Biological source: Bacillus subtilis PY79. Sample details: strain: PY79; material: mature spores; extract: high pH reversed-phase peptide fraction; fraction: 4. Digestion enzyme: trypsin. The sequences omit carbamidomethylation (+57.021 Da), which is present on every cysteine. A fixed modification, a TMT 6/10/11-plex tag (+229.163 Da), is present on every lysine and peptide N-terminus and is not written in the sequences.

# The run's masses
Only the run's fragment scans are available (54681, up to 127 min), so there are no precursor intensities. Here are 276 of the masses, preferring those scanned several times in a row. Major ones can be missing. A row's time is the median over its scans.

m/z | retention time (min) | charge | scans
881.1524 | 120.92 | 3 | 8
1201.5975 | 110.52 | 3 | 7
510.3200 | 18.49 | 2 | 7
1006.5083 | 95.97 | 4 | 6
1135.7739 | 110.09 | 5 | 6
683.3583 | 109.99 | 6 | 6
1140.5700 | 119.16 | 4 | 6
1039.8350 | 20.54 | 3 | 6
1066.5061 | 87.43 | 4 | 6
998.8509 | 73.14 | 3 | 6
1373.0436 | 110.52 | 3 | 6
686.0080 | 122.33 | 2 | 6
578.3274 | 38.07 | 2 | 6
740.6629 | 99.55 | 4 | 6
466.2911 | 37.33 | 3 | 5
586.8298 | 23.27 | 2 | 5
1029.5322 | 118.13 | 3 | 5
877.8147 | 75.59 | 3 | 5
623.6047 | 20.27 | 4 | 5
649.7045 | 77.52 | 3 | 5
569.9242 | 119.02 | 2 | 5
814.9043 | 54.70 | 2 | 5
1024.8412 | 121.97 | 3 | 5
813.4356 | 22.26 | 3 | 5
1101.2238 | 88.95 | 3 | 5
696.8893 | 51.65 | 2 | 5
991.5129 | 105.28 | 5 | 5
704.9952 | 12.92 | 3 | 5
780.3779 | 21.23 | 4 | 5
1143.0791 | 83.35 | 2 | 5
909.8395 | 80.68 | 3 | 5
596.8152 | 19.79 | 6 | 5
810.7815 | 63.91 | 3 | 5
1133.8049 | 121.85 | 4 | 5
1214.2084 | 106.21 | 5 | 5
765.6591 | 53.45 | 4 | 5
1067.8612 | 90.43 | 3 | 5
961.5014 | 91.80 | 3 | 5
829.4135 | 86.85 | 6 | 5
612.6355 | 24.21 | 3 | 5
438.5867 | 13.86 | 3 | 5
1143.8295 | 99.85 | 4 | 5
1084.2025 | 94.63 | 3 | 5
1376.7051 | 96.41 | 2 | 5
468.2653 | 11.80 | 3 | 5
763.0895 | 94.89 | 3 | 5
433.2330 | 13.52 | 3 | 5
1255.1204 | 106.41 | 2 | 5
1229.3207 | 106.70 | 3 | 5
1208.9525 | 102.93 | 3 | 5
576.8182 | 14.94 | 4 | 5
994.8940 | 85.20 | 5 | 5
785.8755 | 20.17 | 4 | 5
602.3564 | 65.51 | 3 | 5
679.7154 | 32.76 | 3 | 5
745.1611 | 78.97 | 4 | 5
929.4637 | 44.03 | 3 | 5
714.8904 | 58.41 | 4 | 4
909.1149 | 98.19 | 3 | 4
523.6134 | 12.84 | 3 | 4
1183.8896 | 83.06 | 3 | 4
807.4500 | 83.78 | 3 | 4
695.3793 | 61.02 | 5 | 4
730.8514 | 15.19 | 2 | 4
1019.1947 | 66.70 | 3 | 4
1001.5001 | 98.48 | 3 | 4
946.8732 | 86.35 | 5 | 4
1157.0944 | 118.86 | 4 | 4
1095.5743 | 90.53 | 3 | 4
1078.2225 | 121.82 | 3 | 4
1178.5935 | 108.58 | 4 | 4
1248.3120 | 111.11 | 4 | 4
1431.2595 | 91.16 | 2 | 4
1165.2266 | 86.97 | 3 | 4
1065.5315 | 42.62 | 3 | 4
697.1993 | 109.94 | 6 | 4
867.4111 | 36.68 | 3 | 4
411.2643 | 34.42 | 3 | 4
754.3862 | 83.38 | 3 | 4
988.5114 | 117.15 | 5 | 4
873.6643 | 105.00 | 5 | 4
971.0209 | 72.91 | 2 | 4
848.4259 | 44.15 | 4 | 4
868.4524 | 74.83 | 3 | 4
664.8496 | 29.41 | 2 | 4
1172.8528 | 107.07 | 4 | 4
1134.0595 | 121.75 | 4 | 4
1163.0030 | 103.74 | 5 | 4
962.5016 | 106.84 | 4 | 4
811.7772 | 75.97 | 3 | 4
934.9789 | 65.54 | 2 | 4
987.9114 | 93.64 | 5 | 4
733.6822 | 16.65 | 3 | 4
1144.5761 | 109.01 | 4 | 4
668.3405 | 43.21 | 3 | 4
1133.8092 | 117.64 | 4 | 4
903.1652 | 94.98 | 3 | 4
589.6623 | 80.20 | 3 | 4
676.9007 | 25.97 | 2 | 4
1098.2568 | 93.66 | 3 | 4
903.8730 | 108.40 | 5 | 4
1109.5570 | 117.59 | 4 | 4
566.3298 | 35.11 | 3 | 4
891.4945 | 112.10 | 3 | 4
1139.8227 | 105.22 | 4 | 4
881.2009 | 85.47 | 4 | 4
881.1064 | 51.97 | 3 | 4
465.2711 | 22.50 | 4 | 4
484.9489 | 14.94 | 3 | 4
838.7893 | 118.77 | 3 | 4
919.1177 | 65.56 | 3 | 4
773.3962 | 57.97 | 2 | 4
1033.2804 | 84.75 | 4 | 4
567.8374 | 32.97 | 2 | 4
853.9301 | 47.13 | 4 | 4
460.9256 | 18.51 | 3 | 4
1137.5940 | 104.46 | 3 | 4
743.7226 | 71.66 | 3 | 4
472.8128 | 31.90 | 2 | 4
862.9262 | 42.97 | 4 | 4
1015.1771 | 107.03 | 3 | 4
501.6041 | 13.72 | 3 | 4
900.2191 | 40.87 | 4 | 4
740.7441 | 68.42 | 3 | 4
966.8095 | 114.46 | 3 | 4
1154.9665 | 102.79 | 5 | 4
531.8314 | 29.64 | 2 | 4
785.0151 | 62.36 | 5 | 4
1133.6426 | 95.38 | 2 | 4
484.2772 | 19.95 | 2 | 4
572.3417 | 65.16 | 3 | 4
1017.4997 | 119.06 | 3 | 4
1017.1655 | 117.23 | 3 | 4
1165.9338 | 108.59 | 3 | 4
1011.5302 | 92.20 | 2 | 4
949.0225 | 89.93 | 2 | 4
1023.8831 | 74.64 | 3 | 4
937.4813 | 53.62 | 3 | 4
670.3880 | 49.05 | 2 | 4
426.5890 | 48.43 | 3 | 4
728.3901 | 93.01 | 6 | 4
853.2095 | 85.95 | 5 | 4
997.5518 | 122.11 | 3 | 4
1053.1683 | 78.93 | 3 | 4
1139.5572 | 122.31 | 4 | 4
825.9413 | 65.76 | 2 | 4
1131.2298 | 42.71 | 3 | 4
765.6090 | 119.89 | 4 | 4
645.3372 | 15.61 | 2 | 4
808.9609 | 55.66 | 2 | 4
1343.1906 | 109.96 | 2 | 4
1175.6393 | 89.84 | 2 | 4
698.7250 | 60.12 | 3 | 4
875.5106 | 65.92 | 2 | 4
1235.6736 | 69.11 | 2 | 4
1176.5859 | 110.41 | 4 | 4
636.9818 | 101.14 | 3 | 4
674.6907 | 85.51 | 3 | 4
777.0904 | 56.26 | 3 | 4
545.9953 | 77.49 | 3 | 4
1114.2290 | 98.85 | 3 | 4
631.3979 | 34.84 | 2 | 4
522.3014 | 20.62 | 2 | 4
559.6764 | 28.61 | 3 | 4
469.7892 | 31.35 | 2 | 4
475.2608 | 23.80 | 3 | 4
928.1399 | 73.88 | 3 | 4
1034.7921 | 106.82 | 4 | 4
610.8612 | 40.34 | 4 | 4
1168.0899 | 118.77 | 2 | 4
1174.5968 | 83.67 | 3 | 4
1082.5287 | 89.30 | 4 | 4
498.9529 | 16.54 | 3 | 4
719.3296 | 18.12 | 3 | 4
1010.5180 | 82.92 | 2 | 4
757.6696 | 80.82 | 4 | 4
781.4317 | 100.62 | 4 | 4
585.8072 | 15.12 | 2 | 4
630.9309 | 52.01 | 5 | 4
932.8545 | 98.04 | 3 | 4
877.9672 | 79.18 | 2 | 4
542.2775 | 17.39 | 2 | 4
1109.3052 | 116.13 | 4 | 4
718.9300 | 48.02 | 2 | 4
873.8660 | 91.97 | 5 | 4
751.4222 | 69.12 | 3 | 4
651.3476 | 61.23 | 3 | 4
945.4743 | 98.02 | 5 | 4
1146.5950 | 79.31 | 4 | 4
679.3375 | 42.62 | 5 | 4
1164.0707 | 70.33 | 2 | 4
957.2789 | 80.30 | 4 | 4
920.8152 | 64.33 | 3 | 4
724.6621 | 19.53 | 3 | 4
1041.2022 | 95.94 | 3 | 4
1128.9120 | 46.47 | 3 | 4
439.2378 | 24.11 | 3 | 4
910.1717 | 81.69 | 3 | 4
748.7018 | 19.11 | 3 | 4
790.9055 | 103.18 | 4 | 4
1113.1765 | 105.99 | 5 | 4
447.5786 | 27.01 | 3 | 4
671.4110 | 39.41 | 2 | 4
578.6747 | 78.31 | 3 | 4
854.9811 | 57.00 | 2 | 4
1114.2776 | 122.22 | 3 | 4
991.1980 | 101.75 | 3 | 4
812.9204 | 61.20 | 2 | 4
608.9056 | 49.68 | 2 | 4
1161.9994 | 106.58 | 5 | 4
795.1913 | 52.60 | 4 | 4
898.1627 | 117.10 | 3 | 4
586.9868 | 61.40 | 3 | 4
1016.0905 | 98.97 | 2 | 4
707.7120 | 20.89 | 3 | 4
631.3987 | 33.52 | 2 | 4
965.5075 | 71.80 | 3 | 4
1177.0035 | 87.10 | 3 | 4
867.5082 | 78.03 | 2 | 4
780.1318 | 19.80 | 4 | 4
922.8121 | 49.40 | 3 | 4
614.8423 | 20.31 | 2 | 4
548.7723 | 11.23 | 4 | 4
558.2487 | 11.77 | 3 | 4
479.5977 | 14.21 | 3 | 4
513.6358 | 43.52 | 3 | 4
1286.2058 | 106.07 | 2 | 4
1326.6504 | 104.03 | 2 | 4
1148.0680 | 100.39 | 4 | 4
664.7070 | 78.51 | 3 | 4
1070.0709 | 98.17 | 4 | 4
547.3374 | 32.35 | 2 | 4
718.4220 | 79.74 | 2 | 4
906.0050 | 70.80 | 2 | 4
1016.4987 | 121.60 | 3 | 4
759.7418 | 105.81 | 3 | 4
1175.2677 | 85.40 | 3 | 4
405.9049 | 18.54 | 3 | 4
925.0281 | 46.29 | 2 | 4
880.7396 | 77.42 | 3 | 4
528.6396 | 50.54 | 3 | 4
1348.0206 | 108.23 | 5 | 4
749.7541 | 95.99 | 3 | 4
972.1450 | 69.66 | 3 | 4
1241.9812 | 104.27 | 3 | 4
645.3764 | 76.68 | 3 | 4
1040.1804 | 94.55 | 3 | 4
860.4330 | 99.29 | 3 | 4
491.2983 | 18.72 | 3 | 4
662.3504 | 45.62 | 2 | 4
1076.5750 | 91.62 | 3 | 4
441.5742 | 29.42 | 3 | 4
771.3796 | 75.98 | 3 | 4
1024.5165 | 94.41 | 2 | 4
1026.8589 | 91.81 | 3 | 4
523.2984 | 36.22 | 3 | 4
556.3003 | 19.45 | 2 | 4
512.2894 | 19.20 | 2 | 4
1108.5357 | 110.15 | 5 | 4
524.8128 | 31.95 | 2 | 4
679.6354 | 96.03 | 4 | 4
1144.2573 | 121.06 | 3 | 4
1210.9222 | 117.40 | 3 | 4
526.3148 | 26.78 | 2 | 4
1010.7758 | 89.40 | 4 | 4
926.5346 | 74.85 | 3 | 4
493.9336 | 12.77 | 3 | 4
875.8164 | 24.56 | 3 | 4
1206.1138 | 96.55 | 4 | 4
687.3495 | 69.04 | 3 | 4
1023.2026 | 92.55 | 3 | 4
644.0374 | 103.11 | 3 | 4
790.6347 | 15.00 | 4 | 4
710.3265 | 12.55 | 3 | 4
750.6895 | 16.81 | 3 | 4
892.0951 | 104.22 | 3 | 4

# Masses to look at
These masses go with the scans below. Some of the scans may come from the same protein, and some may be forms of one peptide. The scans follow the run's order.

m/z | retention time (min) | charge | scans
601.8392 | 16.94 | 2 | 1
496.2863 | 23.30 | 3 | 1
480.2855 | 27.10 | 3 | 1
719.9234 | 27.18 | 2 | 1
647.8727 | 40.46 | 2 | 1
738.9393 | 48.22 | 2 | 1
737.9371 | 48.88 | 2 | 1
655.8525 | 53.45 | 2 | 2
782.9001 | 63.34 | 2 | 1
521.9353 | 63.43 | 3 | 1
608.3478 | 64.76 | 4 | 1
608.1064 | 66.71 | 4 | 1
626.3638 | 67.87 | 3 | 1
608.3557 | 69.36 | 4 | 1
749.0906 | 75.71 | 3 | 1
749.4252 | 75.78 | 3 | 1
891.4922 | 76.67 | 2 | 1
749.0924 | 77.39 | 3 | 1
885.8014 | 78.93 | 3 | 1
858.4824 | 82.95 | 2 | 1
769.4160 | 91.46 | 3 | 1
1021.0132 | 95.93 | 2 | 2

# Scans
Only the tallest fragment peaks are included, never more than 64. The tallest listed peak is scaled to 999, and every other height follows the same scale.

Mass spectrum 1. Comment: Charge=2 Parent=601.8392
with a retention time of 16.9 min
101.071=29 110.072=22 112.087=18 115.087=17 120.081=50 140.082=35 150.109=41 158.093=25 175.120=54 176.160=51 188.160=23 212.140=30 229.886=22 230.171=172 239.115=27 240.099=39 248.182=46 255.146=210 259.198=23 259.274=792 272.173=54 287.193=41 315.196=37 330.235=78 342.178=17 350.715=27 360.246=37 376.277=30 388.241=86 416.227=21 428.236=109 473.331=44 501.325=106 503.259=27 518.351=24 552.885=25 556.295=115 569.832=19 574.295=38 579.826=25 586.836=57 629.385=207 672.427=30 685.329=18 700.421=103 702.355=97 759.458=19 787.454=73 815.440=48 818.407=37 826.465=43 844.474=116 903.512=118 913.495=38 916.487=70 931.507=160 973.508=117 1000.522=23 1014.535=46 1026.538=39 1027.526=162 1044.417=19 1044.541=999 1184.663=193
Assignment: GTIQASGSPR, probability 99%
From: Energy-coupling factor transporter ATP-binding protein EcfA2 (ecfAB, P70970)
Annotated peaks:
101.07	imm(Q)
112.09	imm(R-NH3)
158.09	y1-NH3
175.12	y1
230.17	tag ion
255.15	y2-NH3
259.20	a1
272.17	y2
287.19	b1
342.18	y3-NH3
360.25	a2
388.24	b2
416.23	y4
473.33	a3
501.33	b3
503.26	y5
574.30	y6
629.39	b4
672.43	a5
685.33	y7-NH3
700.42	b5
702.36	y7
759.46	a6
787.45	b6
815.44	y8
826.47	b7-H2O
844.47	b7
903.51	a8
913.50	b8-H2O
916.49	y9
931.51	b8

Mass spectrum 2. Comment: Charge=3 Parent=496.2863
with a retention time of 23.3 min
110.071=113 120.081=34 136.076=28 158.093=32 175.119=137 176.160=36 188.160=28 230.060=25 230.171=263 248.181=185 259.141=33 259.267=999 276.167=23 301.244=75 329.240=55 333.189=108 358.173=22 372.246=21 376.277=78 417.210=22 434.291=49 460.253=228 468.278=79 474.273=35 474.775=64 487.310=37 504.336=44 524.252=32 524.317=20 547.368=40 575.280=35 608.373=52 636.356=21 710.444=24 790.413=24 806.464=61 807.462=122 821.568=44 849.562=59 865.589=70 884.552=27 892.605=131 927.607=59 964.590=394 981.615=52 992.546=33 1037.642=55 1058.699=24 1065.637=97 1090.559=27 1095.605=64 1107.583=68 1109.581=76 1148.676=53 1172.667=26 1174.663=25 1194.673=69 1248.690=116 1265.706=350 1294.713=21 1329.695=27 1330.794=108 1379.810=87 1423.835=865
Assignment: VYKNTM[Oxidation]TR, probability 90%
From: Large ribosomal subunit protein uL10 (rplJ, P42923)
Annotated peaks:
136.08	imm(Y)
158.09	y1-NH3
175.12	y1
230.17	tag ion
259.14	y2-NH3
276.17	y2
301.24	a1
329.24	b1
460.25	y4-CH4SO
524.25	y4
524.32	b5-NH3++
821.57	a3
849.56	b3
1194.67	b6-NH3

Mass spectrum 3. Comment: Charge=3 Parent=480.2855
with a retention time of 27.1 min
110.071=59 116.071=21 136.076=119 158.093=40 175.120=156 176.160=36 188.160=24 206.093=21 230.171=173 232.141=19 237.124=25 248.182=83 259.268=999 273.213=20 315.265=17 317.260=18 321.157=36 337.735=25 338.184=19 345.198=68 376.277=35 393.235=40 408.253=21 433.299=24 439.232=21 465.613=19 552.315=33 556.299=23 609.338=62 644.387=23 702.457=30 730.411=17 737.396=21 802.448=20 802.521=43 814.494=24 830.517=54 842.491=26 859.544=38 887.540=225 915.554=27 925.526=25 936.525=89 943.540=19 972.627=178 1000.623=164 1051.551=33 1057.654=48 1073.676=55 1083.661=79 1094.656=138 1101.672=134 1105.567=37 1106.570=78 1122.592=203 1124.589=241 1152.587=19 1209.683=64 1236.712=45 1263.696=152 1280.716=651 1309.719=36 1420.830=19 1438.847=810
Assignment: DKQGLTYR, probability 99%
From: Uncharacterized oxidoreductase DltE (dltE, P39577)
Annotated peaks:
136.08	imm(Y)
158.09	y1-NH3
175.12	y1
230.17	tag ion
321.16	y2-NH3
338.18	y2
345.20	b1
439.23	y3
552.32	y4
609.34	y5
702.46	b2
737.40	y6
802.52	a3
830.52	b3
859.54	a4
887.54	b4
972.63	a5
1000.62	b5
1073.68	a6
1083.66	b6-H2O
1094.66	y7
1101.67	b6
1438.85	p

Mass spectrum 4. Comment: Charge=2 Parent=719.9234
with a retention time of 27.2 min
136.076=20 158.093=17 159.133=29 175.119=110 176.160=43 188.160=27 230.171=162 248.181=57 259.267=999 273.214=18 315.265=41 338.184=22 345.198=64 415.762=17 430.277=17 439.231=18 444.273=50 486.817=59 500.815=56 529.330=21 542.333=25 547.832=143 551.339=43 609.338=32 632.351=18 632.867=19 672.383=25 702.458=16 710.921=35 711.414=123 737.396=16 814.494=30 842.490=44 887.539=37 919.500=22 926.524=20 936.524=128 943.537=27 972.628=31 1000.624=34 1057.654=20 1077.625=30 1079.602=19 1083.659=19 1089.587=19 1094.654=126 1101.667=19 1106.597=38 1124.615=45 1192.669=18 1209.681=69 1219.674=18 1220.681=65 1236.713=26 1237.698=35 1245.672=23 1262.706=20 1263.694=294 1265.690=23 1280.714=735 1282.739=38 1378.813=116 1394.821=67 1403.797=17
Same neutral mass as scan 3, in a different charge state and at about the same time. Shared peaks include scan 3's b5, b6, y1, y2, y3, y5, y6 and y7.
Assignment: DKQGLTYR, probability 99%
From: Uncharacterized oxidoreductase DltE (dltE, P39577)
Annotated peaks:
136.08	imm(Y)
158.09	y1-NH3
175.12	y1
230.17	tag ion
338.18	y2
345.20	b1
439.23	y3
444.27	b4++
500.82	b5++
542.33	b6-H2O++
547.83	y7++
551.34	b6++
609.34	y5
632.87	b7++
702.46	b2
710.92	p-H2O++
711.41	p-NH3++
737.40	y6
887.54	b4
972.63	a5
1000.62	b5
1077.63	y7-NH3
1083.66	b6-H2O
1094.65	y7
1101.67	b6

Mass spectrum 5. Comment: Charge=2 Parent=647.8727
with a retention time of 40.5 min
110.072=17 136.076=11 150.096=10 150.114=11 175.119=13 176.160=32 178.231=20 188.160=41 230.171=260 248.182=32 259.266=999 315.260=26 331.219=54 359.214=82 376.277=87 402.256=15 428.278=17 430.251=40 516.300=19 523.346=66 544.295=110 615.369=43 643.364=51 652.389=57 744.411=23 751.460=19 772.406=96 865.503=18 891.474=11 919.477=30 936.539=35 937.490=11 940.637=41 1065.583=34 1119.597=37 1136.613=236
Assignment: EANVEFK, probability 99%
From: Large ribosomal subunit protein uL10 (rplJ, P42923)
Annotated peaks:
230.17	tag ion
331.22	a1
359.21	b1
376.28	y1
402.26	a2
430.25	b2
516.30	a3
523.35	y2
544.30	b3
615.37	a4
643.36	b4
652.39	y3
744.41	a5
751.46	y4
772.41	b5
865.50	y5
919.48	b6
936.54	y6

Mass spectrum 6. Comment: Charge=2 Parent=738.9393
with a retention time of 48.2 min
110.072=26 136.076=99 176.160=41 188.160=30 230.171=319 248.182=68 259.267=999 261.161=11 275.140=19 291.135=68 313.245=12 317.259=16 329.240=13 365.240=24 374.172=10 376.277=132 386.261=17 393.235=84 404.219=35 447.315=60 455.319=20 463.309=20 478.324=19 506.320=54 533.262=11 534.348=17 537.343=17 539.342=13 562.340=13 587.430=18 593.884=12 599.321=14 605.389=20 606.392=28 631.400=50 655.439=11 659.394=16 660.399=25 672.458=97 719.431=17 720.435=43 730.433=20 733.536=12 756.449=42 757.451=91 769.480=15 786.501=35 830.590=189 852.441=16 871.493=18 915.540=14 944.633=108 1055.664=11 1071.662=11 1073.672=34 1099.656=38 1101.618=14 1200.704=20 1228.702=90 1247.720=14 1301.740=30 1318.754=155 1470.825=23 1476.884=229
Assignment: YIVNPPDAK picked at isotope +2, probability 98%
From: Protein IolH (iolH, P42418)
Annotated peaks:
136.08	imm(Y)
230.17	tag ion
365.24	a1
376.28	y1
393.24	b1
447.32	y2
478.32	a2
506.32	b2
562.34	y3
605.39	b3
606.39	b3 iso1
659.39	y4
660.40	y4 iso1
719.43	b4
720.44	b4 iso1
756.45	y5
757.45	y5 iso1

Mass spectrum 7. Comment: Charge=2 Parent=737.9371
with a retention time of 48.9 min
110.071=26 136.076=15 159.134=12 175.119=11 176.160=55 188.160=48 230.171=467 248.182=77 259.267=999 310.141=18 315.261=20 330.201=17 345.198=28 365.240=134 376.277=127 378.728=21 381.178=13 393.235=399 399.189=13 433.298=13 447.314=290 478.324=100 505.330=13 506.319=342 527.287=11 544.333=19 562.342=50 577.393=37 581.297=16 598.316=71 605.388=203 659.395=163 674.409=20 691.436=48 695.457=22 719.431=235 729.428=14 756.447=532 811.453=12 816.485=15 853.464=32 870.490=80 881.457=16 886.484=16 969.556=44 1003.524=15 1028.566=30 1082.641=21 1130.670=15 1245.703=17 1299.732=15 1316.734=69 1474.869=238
Assignment: YIVNPPDAK, probability 99%
From: Protein IolH (iolH, P42418)
Annotated peaks:
136.08	imm(Y)
230.17	tag ion
310.14	int(PPD)
330.20	y4++
365.24	a1
376.28	y1
378.73	y5++
381.18	int(PPDA)
393.24	b1
447.31	y2
478.32	a2
506.32	b2
544.33	y3-H2O
562.34	y3
577.39	a3
605.39	b3
659.40	y4
691.44	a4
719.43	b4
729.43	p-NH3++
756.45	y5
816.49	b5
853.46	y6-NH3
870.49	y6
969.56	y7
1028.57	b7
1082.64	y8
1474.87	p

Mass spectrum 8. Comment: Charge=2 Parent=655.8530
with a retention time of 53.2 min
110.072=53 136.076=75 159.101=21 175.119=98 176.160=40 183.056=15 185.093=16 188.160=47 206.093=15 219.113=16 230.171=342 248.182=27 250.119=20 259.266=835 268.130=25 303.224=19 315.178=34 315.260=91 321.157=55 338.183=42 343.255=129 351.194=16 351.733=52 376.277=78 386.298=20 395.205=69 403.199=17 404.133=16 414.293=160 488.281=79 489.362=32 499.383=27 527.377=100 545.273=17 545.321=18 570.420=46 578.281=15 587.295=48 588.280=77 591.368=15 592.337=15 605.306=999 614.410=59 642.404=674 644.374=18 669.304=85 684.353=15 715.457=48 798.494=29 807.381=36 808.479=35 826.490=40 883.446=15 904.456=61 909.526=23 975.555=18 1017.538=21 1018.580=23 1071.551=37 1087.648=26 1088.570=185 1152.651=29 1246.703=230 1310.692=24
Assignment: LALDPSM[Oxidation]YR, probability 99%
From: Protein IolH (iolH, P42418)
Annotated peaks:
136.08	imm(Y)
175.12	y1
230.17	tag ion
315.26	a1
321.16	y2-NH3
338.18	y2
343.26	b1
386.30	a2
414.29	b2
499.38	a3
527.38	b3
605.31	y5-CH4SO
614.41	a4
642.40	b4
669.30	y5
798.49	a6
808.48	b6-H2O
826.49	b6
904.46	y8-CH4SO
909.53	b7-CH4SO

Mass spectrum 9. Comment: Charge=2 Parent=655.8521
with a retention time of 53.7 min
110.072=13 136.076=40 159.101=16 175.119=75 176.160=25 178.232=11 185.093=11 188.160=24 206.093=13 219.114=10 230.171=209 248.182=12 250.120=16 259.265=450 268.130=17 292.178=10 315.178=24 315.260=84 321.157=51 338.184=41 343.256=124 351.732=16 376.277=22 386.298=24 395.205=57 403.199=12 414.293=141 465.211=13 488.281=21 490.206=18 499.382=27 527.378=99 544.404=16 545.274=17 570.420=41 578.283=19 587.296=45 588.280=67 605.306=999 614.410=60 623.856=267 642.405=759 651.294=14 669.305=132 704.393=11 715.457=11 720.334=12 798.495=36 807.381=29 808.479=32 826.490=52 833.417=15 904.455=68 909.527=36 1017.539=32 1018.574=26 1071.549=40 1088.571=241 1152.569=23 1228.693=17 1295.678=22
Same precursor as scan 8. Recurring here: that scan's b1, b2, b3, b4, b6, y1, y2 and y5.
Assignment: LALDPSM[Oxidation]YR, probability 99%
From: Protein IolH (iolH, P42418)
Annotated peaks:
136.08	imm(Y)
175.12	y1
230.17	tag ion
315.26	a1
321.16	y2-NH3
338.18	y2
343.26	b1
386.30	a2
414.29	b2
499.38	a3
527.38	b3
605.31	y5-CH4SO
614.41	a4
623.86	p-CH4SO++
642.41	b4
651.29	y5-H2O
669.31	y5
720.33	y6-CH4SO
798.50	a6
808.48	b6-H2O
826.49	b6
833.42	y7-CH4SO
904.46	y8-CH4SO
909.53	b7-CH4SO

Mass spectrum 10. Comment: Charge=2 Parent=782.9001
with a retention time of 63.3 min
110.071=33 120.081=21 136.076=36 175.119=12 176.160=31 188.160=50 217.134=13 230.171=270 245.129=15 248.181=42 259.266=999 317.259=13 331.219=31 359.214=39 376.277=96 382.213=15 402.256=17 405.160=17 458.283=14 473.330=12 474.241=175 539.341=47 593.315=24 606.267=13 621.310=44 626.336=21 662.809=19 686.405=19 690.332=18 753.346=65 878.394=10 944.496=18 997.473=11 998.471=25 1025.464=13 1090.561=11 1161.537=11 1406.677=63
Assignment: EDFCPFYK picked at isotope +1, probability 99%
From: Protein IolH (iolH, P42418)
Annotated peaks:
120.08	imm(F)
136.08	imm(Y)
230.17	tag ion
331.22	a1
359.21	b1
376.28	y1
405.16	int(FCP)
474.24	b2
539.34	y2
593.32	a3
621.31	b3
686.41	y3
878.39	b5
997.47	a6
998.47	a6 iso1
1025.46	b6
1090.56	y6

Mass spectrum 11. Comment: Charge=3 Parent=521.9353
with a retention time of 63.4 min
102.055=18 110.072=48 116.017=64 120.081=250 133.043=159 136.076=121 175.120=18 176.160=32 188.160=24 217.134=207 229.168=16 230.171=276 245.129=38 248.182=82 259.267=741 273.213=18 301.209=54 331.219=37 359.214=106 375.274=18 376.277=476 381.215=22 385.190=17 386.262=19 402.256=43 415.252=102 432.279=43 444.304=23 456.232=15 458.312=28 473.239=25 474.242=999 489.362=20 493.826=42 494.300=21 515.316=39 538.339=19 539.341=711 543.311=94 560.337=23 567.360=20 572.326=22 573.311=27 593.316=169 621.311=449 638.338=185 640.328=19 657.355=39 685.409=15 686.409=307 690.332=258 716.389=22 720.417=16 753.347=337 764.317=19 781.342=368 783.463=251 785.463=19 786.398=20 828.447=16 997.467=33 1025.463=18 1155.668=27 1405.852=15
Assignment: EDFCPFYK, probability 99%
From: Protein IolH (iolH, P42418)
Annotated peaks:
102.06	imm(E)
120.08	imm(F)
133.04	imm(C(cam))
136.08	imm(Y)
217.13	int(PF-CO)
230.17	tag ion
245.13	int(PF)
331.22	a1
359.21	b1
376.28	y1
456.23	b2-H2O
474.24	b2
539.34	y2
593.32	a3
621.31	b3
686.41	y3
753.35	a4
781.34	b4
783.46	y4
997.47	a6
1025.46	b6

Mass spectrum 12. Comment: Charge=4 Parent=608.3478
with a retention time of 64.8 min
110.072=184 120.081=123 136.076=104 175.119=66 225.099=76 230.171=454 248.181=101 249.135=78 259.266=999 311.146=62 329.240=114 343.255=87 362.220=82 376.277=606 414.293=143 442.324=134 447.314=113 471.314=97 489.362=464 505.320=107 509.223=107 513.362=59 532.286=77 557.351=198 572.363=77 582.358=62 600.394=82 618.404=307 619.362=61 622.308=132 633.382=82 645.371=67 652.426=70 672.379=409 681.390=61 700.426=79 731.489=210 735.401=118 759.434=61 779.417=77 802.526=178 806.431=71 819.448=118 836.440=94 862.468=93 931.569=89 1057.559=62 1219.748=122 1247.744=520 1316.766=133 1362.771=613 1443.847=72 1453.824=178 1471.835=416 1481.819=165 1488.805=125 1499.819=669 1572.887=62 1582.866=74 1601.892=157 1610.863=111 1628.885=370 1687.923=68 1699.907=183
Assignment: VLN[Deamidated]DFAKN[Deamidated]HEALEIK, probability 95%
From: Large ribosomal subunit protein uL10 (rplJ, P42923)
Annotated peaks:
110.07	imm(H)
120.08	imm(F)
230.17	tag ion
329.24	b1
376.28	y1
442.32	b2
489.36	y2
557.35	b3
600.39	y3-H2O
618.40	y3
672.38	b4
681.39	int(AKN[Deamidated]H)
731.49	y4
802.53	y5
806.43	b10-NH3++
819.45	b5
931.57	y6
1219.75	a7
1247.74	b7
1362.77	b8
1471.84	a9
1481.82	b9-H2O
1499.82	b9
1610.86	b10-H2O
1628.89	b10
1699.91	b11

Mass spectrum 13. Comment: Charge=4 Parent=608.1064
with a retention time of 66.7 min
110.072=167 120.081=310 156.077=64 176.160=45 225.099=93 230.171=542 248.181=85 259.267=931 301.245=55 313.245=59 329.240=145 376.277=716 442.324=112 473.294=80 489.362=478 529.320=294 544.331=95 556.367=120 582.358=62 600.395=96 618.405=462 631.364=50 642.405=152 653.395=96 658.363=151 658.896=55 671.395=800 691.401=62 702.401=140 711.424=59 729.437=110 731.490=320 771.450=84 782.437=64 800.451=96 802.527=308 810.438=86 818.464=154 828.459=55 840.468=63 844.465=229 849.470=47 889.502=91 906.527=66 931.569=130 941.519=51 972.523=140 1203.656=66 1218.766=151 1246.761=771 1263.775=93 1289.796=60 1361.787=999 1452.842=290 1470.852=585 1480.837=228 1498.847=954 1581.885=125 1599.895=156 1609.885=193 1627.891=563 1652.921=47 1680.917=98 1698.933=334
Relative to scan 12, this peptide measures about 0.97 Da lighter. The peaks in common include scan 12's b1, b2, y1, y2, y3, y4, y5 and y6. Moved by the same mass: scan 12's b5 to 818.46, b7 to 1246.76, b8 to 1361.79, b9 to 1498.85, b10 to 1627.89.
Assignment: VLNDFAKN[Deamidated]HEALEIK, probability 90% / VLNDFAKNHEALEIK picked at isotope +1, probability 5%
Deamidation and a 13C precursor both add about 1 Da.
From: Large ribosomal subunit protein uL10 (rplJ, P42923)
Annotated peaks (best match):
110.07	imm(H)
120.08	imm(F)
230.17	tag ion
301.25	a1
329.24	b1
376.28	y1
442.32	b2
473.29	int(KN[Deamidated])
489.36	y2
544.33	int(AKN[Deamidated])
556.37	b3
600.40	y3-H2O
618.41	y3
671.40	b4
691.40	int(DFAK)
731.49	y4
800.45	b5-H2O
802.53	y5
818.46	b5
889.50	b6
931.57	y6
1218.77	a7
1246.76	b7
1361.79	b8
1470.85	a9
1480.84	b9-H2O
1498.85	b9
1599.90	a10
1609.89	b10-H2O
1627.89	b10
1680.92	b11-H2O
1698.93	b11

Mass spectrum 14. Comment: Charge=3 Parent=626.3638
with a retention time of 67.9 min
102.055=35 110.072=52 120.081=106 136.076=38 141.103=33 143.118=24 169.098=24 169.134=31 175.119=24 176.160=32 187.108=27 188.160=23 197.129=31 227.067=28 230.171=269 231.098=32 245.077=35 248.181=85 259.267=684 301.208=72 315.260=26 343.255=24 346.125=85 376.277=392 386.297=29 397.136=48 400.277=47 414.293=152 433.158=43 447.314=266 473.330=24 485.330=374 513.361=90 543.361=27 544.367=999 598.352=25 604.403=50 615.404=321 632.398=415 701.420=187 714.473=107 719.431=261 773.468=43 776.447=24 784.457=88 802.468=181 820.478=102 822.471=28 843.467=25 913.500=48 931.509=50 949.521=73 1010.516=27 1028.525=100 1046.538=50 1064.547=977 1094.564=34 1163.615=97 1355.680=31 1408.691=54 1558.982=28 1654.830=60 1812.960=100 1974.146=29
Assignment: AIAFSTEDVVAPAK, probability 99%
From: Large ribosomal subunit protein uL10 (rplJ, P42923)
Annotated peaks:
102.06	imm(E)
120.08	imm(F)
141.10	int(AP-CO)
169.10	int(AP)
227.07	int(ED-H2O)
230.17	tag ion
231.10	int(TE)
245.08	int(ED)
301.21	b1
346.13	int(TED)
376.28	y1
386.30	a2
414.29	b2
433.16	int(STED)
447.31	y2
485.33	b3
544.37	y3
604.40	a4
615.40	y4
632.40	b4
701.42	b5-H2O
714.47	y5
719.43	b5
802.47	b6-H2O
820.48	b6
931.51	b7-H2O
949.52	b7
1046.54	b8-H2O
1064.55	b8
1163.62	b9

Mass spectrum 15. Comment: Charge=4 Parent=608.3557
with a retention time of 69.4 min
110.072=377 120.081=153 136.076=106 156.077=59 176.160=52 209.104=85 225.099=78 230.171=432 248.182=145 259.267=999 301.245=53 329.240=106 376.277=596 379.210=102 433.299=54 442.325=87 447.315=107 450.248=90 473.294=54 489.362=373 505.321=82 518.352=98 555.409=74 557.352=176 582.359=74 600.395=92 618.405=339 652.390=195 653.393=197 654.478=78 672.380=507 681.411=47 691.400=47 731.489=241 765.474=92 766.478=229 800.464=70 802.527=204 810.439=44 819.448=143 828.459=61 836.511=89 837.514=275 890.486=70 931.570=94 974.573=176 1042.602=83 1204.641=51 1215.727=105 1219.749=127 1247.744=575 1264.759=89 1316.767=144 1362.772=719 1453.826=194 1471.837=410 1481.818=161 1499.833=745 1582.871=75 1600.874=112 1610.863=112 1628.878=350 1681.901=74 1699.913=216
Assignment: VLN[Deamidated]DFAKNHEALEIK picked at isotope +1, probability 45% / VLN[Deamidated]DFAKN[Deamidated]HEALEIK, probability 45%
Deamidation and a 13C precursor both add about 1 Da.
From: Large ribosomal subunit protein uL10 (rplJ, P42923)
Annotated peaks (best match):
110.07	imm(H)
120.08	imm(F)
230.17	tag ion
301.25	a1
329.24	b1
376.28	y1
442.33	b2
489.36	y2
557.35	b3
600.40	y3-H2O
618.41	y3
672.38	b4
691.40	int(DFAK)
731.49	y4
802.53	y5
819.45	b5
890.49	b6
931.57	y6
1219.75	a7
1247.74	b7
1481.82	b9-NH3
1610.86	b10-NH3
1681.90	b11-NH3

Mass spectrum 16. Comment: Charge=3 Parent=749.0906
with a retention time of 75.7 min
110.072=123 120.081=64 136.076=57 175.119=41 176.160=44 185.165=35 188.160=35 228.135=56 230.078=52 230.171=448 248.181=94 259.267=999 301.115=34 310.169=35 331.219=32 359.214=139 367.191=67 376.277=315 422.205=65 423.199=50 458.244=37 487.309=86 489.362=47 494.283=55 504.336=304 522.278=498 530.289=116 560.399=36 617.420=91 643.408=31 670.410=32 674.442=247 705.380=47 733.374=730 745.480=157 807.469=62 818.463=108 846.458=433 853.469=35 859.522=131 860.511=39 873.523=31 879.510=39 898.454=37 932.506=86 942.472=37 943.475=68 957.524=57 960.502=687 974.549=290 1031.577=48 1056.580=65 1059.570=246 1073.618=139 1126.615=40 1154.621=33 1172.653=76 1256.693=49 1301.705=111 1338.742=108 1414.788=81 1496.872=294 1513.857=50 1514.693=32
Assignment: EYPNLNVLVN[Deamidated]NAGIQK, probability 70% / EYPNLNVLVNN[Deamidated]AGIQK, probability 25%
Positional isomers that this scan does not fully resolve.
From: Uncharacterized oxidoreductase DltE (dltE, P39577)
Annotated peaks (best match):
136.08	imm(Y)
228.14	int(NL)
230.08	int(N[Deamidated]N)
230.17	tag ion
301.12	int(N[Deamidated]NA)
331.22	a1
359.21	b1
376.28	y1
487.31	y2-NH3
494.28	a2
504.34	y2
522.28	b2
617.42	y3
674.44	y4
705.38	a4
733.37	b4
745.48	y5
818.46	a5
846.46	b5
859.52	y6
932.51	a6
943.48	b6-NH3
957.52	y7-NH3
960.50	b6
974.55	y7
1031.58	a7
1059.57	b7
1073.62	y8
1172.65	b8

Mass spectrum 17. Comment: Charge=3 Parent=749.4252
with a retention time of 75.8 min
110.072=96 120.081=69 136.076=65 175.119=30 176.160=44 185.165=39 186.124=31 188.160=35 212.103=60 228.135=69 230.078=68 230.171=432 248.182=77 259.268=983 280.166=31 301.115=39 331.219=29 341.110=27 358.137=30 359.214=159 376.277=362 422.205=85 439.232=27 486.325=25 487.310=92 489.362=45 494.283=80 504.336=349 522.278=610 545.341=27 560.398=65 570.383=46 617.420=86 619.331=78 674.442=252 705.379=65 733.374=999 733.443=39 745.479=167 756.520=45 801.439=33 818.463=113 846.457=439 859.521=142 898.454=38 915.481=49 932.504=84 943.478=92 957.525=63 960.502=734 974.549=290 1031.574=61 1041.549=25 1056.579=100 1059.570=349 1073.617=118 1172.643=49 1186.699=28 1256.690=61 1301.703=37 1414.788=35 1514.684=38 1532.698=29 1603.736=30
Assignment: EYPNLNVLVN[Deamidated]NAGIQK picked at isotope +1, probability 85%
From: Uncharacterized oxidoreductase DltE (dltE, P39577)
Annotated peaks:
136.08	imm(Y)
212.10	int(PN)
228.14	int(NL)
230.08	int(N[Deamidated]N)
230.17	tag ion
301.12	int(N[Deamidated]NA)
331.22	a1
358.14	int(N[Deamidated]NAG)
359.21	b1
376.28	y1
439.23	int(PNLN)
486.33	y2-H2O
487.31	y2-NH3
494.28	a2
504.34	y2
522.28	b2
617.42	y3
619.33	b3
674.44	y4
705.38	a4
733.37	b4
745.48	y5
818.46	a5
846.46	b5
859.52	y6
932.50	a6
943.48	b6-NH3
957.53	y7-NH3
960.50	b6
974.55	y7
1031.57	a7
1059.57	b7
1073.62	y8
1186.70	y9

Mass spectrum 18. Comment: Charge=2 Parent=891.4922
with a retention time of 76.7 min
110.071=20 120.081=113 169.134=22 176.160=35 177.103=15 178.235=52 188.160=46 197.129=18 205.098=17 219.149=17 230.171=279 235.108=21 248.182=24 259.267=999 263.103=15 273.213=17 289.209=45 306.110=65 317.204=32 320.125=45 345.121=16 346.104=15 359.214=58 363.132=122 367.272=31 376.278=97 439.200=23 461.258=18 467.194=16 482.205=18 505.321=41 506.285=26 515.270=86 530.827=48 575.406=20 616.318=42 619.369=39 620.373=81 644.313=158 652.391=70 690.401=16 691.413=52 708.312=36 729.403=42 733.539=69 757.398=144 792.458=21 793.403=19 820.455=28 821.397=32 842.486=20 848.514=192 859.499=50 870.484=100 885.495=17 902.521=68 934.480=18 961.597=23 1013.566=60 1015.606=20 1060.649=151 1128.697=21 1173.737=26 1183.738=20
Assignment: SM[Oxidation]DELLPVFEK, probability 99%
From: Protein IolH (iolH, P42418)
Annotated peaks:
120.08	imm(F)
230.17	tag ion
289.21	a1
317.20	b1
376.28	y1
505.32	y2
515.27	b3-CH4SO
644.31	b4-CH4SO
652.39	y3
708.31	b4
757.40	b5-CH4SO
793.40	a5
821.40	b5
848.51	y5
859.50	p-CH4SO++
870.48	b6-CH4SO
934.48	b6
961.60	y6

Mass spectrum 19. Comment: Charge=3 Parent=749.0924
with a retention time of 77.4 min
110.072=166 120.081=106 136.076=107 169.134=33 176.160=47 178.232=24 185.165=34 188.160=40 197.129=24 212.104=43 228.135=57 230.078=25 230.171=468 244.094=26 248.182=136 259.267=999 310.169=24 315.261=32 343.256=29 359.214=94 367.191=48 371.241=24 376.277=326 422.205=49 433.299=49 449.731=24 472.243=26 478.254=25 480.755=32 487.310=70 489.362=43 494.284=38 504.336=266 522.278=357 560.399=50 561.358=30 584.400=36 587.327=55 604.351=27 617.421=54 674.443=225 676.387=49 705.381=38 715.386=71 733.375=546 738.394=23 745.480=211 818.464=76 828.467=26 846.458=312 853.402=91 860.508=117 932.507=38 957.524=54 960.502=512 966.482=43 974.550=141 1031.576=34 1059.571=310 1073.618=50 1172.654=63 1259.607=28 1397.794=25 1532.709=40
Assignment: EYPNLNVLVNN[Deamidated]AGIQK, probability 98%
From: Uncharacterized oxidoreductase DltE (dltE, P39577)
Annotated peaks:
136.08	imm(Y)
212.10	int(PN)
228.14	int(NL)
230.08	int(NN[Deamidated])
230.17	tag ion
244.09	int(N[Deamidated]AG)
359.21	b1
376.28	y1
487.31	y2-NH3
494.28	a2
504.34	y2
522.28	b2
617.42	y3
674.44	y4
705.38	a4
733.38	b4
745.48	y5
818.46	a5
846.46	b5
860.51	y6
932.51	a6
957.52	y7-NH3
960.50	b6
974.55	y7
1031.58	a7
1059.57	b7
1073.62	y8
1172.65	b8

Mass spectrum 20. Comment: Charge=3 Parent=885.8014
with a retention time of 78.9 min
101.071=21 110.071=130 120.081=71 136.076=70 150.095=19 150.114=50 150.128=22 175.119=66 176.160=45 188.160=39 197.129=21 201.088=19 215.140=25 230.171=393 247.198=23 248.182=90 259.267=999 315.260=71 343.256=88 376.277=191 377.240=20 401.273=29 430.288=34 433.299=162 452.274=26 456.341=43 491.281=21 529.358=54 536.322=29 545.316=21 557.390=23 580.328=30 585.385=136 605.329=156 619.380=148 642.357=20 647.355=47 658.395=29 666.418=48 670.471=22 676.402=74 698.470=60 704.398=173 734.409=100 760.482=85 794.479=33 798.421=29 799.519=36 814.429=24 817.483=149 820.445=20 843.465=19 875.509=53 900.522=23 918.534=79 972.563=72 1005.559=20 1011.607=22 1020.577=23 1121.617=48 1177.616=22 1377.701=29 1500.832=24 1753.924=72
Assignment: VTVHQHLDIGQGEVDFDTIFR, probability 90%
From: Protein IolH (iolH, P42418)
Annotated peaks:
101.07	imm(Q)
110.07	imm(H)
120.08	imm(F)
175.12	y1
230.17	tag ion
430.29	b2
529.36	b3
536.32	y4
580.33	b8++
666.42	b4
794.48	b5
798.42	y6

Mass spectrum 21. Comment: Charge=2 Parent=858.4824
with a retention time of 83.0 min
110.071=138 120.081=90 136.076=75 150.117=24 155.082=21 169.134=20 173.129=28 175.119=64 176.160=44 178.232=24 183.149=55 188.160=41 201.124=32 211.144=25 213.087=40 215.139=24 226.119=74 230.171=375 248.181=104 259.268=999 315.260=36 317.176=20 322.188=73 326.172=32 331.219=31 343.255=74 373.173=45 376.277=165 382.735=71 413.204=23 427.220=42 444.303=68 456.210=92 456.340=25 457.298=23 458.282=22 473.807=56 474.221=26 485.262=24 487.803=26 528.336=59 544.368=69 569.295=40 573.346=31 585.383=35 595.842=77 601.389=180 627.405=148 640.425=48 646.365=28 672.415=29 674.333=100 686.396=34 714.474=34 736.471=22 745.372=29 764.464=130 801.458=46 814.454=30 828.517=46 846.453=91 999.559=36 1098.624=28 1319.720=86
Assignment: LLELGN[Deamidated]EVIICGR, probability 35% / LLEIGN[Deamidated]EVIICGR, probability 35%
The I/L forms fit the peaks equally well.
From: Uncharacterized oxidoreductase DltE (dltE, P39577), if the peptide is right
Annotated peaks (best match):
175.12	y1
230.17	tag ion
315.26	a1
343.26	b1
456.34	b2
585.38	b3
846.45	y7
999.56	b7
1098.62	b8

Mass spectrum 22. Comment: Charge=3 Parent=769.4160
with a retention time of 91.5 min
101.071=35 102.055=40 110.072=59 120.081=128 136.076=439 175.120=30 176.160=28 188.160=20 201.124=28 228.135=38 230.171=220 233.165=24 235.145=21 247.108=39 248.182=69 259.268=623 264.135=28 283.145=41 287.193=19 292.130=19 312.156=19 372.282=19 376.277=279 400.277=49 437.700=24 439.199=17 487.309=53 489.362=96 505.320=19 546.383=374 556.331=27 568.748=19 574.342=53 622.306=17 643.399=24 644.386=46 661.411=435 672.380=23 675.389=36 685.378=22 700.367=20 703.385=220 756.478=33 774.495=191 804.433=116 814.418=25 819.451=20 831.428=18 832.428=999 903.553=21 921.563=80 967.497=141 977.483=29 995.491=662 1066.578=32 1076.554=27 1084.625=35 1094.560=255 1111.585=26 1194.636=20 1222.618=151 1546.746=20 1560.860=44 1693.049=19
Assignment: GISSEEYVQYFLDGLK, probability 99%
From: Uncharacterized oxidoreductase DltE (dltE, P39577)
Annotated peaks:
101.07	imm(Q)
102.06	imm(E)
120.08	imm(F)
136.08	imm(Y)
201.12	int(IS)
228.14	int(VQ)
230.17	tag ion
264.14	int(QY-CO)
287.19	b1
292.13	int(QY)
372.28	a2
376.28	y1
400.28	b2
439.20	int(QYF)
487.31	b3
489.36	y2
546.38	y3
556.33	b4-H2O
574.34	b4
643.40	y4-H2O
644.39	y4-NH3
661.41	y4
675.39	a5
685.38	b5-H2O
703.39	b5
756.48	y5-H2O
774.50	y5
804.43	a6
814.42	b6-H2O
832.43	b6
903.55	y6-H2O
921.56	y6
967.50	a7
977.48	b7-H2O
995.49	b7
1076.55	b8-H2O
1084.63	y7
1094.56	b8
1222.62	b9

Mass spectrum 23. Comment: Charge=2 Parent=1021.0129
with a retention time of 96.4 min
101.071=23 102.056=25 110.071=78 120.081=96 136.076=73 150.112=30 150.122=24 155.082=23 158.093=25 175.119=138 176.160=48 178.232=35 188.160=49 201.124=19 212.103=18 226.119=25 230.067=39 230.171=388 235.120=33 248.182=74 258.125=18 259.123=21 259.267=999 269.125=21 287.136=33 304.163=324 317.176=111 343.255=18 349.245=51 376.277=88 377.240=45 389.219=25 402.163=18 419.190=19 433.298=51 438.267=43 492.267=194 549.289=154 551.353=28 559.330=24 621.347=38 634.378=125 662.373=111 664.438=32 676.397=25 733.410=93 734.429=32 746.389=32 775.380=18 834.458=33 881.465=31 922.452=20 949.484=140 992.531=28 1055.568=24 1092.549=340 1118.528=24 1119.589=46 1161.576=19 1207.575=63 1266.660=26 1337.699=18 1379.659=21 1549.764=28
Assignment: FDGIATN[Deamidated]AVFAWVDER, probability 99%
From: Protein IolH (iolH, P42418)
Annotated peaks:
102.06	imm(E)
120.08	imm(F)
158.09	y1-NH3
175.12	y1
230.17	tag ion
258.13	int(AW)
287.14	y2-NH3
304.16	y2
349.25	a1
377.24	b1
389.22	int(AVFA)
402.16	y3-NH3
419.19	y3
492.27	b2
549.29	b3
634.38	a4
662.37	b4
733.41	b5
775.38	y6
834.46	b6
922.45	y7
949.48	b7
1092.55	y9
1119.59	b9
1207.58	y10
1266.66	b10
1337.70	b11
1379.66	y12
1549.76	y14

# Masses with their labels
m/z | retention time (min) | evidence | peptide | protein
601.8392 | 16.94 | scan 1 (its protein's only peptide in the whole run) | GTIQASGSPR | ecfAB (rests on one peptide)
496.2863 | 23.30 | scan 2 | VYKNTM[Oxidation]TR | rplJ
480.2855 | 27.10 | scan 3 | DKQGLTYR | dltE
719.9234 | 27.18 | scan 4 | DKQGLTYR | dltE
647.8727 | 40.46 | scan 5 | EANVEFK | rplJ
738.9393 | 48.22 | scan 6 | YIVNPPDAK picked at isotope +2 | iolH
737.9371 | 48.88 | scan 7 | YIVNPPDAK | iolH
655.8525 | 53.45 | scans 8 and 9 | LALDPSM[Oxidation]YR | iolH
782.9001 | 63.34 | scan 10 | EDFCPFYK picked at isotope +1 | iolH
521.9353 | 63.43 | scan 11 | EDFCPFYK | iolH
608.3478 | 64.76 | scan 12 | VLN[Deamidated]DFAKN[Deamidated]HEALEIK | rplJ
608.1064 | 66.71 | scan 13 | VLNDFAKN[Deamidated]HEALEIK | rplJ
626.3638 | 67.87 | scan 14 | AIAFSTEDVVAPAK | rplJ
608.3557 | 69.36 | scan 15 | VLN[Deamidated]DFAKNHEALEIK picked at isotope +1 (uncertain) | rplJ
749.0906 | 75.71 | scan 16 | EYPNLNVLVN[Deamidated]NAGIQK (site uncertain) | dltE
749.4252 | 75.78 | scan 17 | EYPNLNVLVN[Deamidated]NAGIQK picked at isotope +1 | dltE
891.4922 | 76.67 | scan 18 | SM[Oxidation]DELLPVFEK | iolH
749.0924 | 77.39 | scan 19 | EYPNLNVLVNN[Deamidated]AGIQK | dltE
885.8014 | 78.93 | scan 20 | VTVHQHLDIGQGEVDFDTIFR | iolH
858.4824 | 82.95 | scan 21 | LLELGN[Deamidated]EVIICGR (only a guess) | dltE, if the peptide is right
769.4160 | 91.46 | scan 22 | GISSEEYVQYFLDGLK | dltE
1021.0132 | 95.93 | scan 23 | FDGIATN[Deamidated]AVFAWVDER | iolH

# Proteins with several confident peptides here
- Scans 2, 5, 12, 13, 14 and 15: 4 peptides of Large ribosomal subunit protein uL10 (rplJ, P42923). These scans cover residues 47-61 and 81-109 of its 166 residues.
- Scans 3, 4, 16, 17, 19 and 22: 3 peptides of Uncharacterized oxidoreductase DltE (dltE, P39577). These scans cover residues 75-90 and 195-218 of its 252 residues. Scan 21 may belong here too.
- Scans 6, 7, 8, 9, 10, 11, 18, 20 and 23: 6 peptides of Protein IolH (iolH, P42418). These scans cover residues 3-11, 37-44, 127-137, 219-248 and 255-270 of its 289 residues.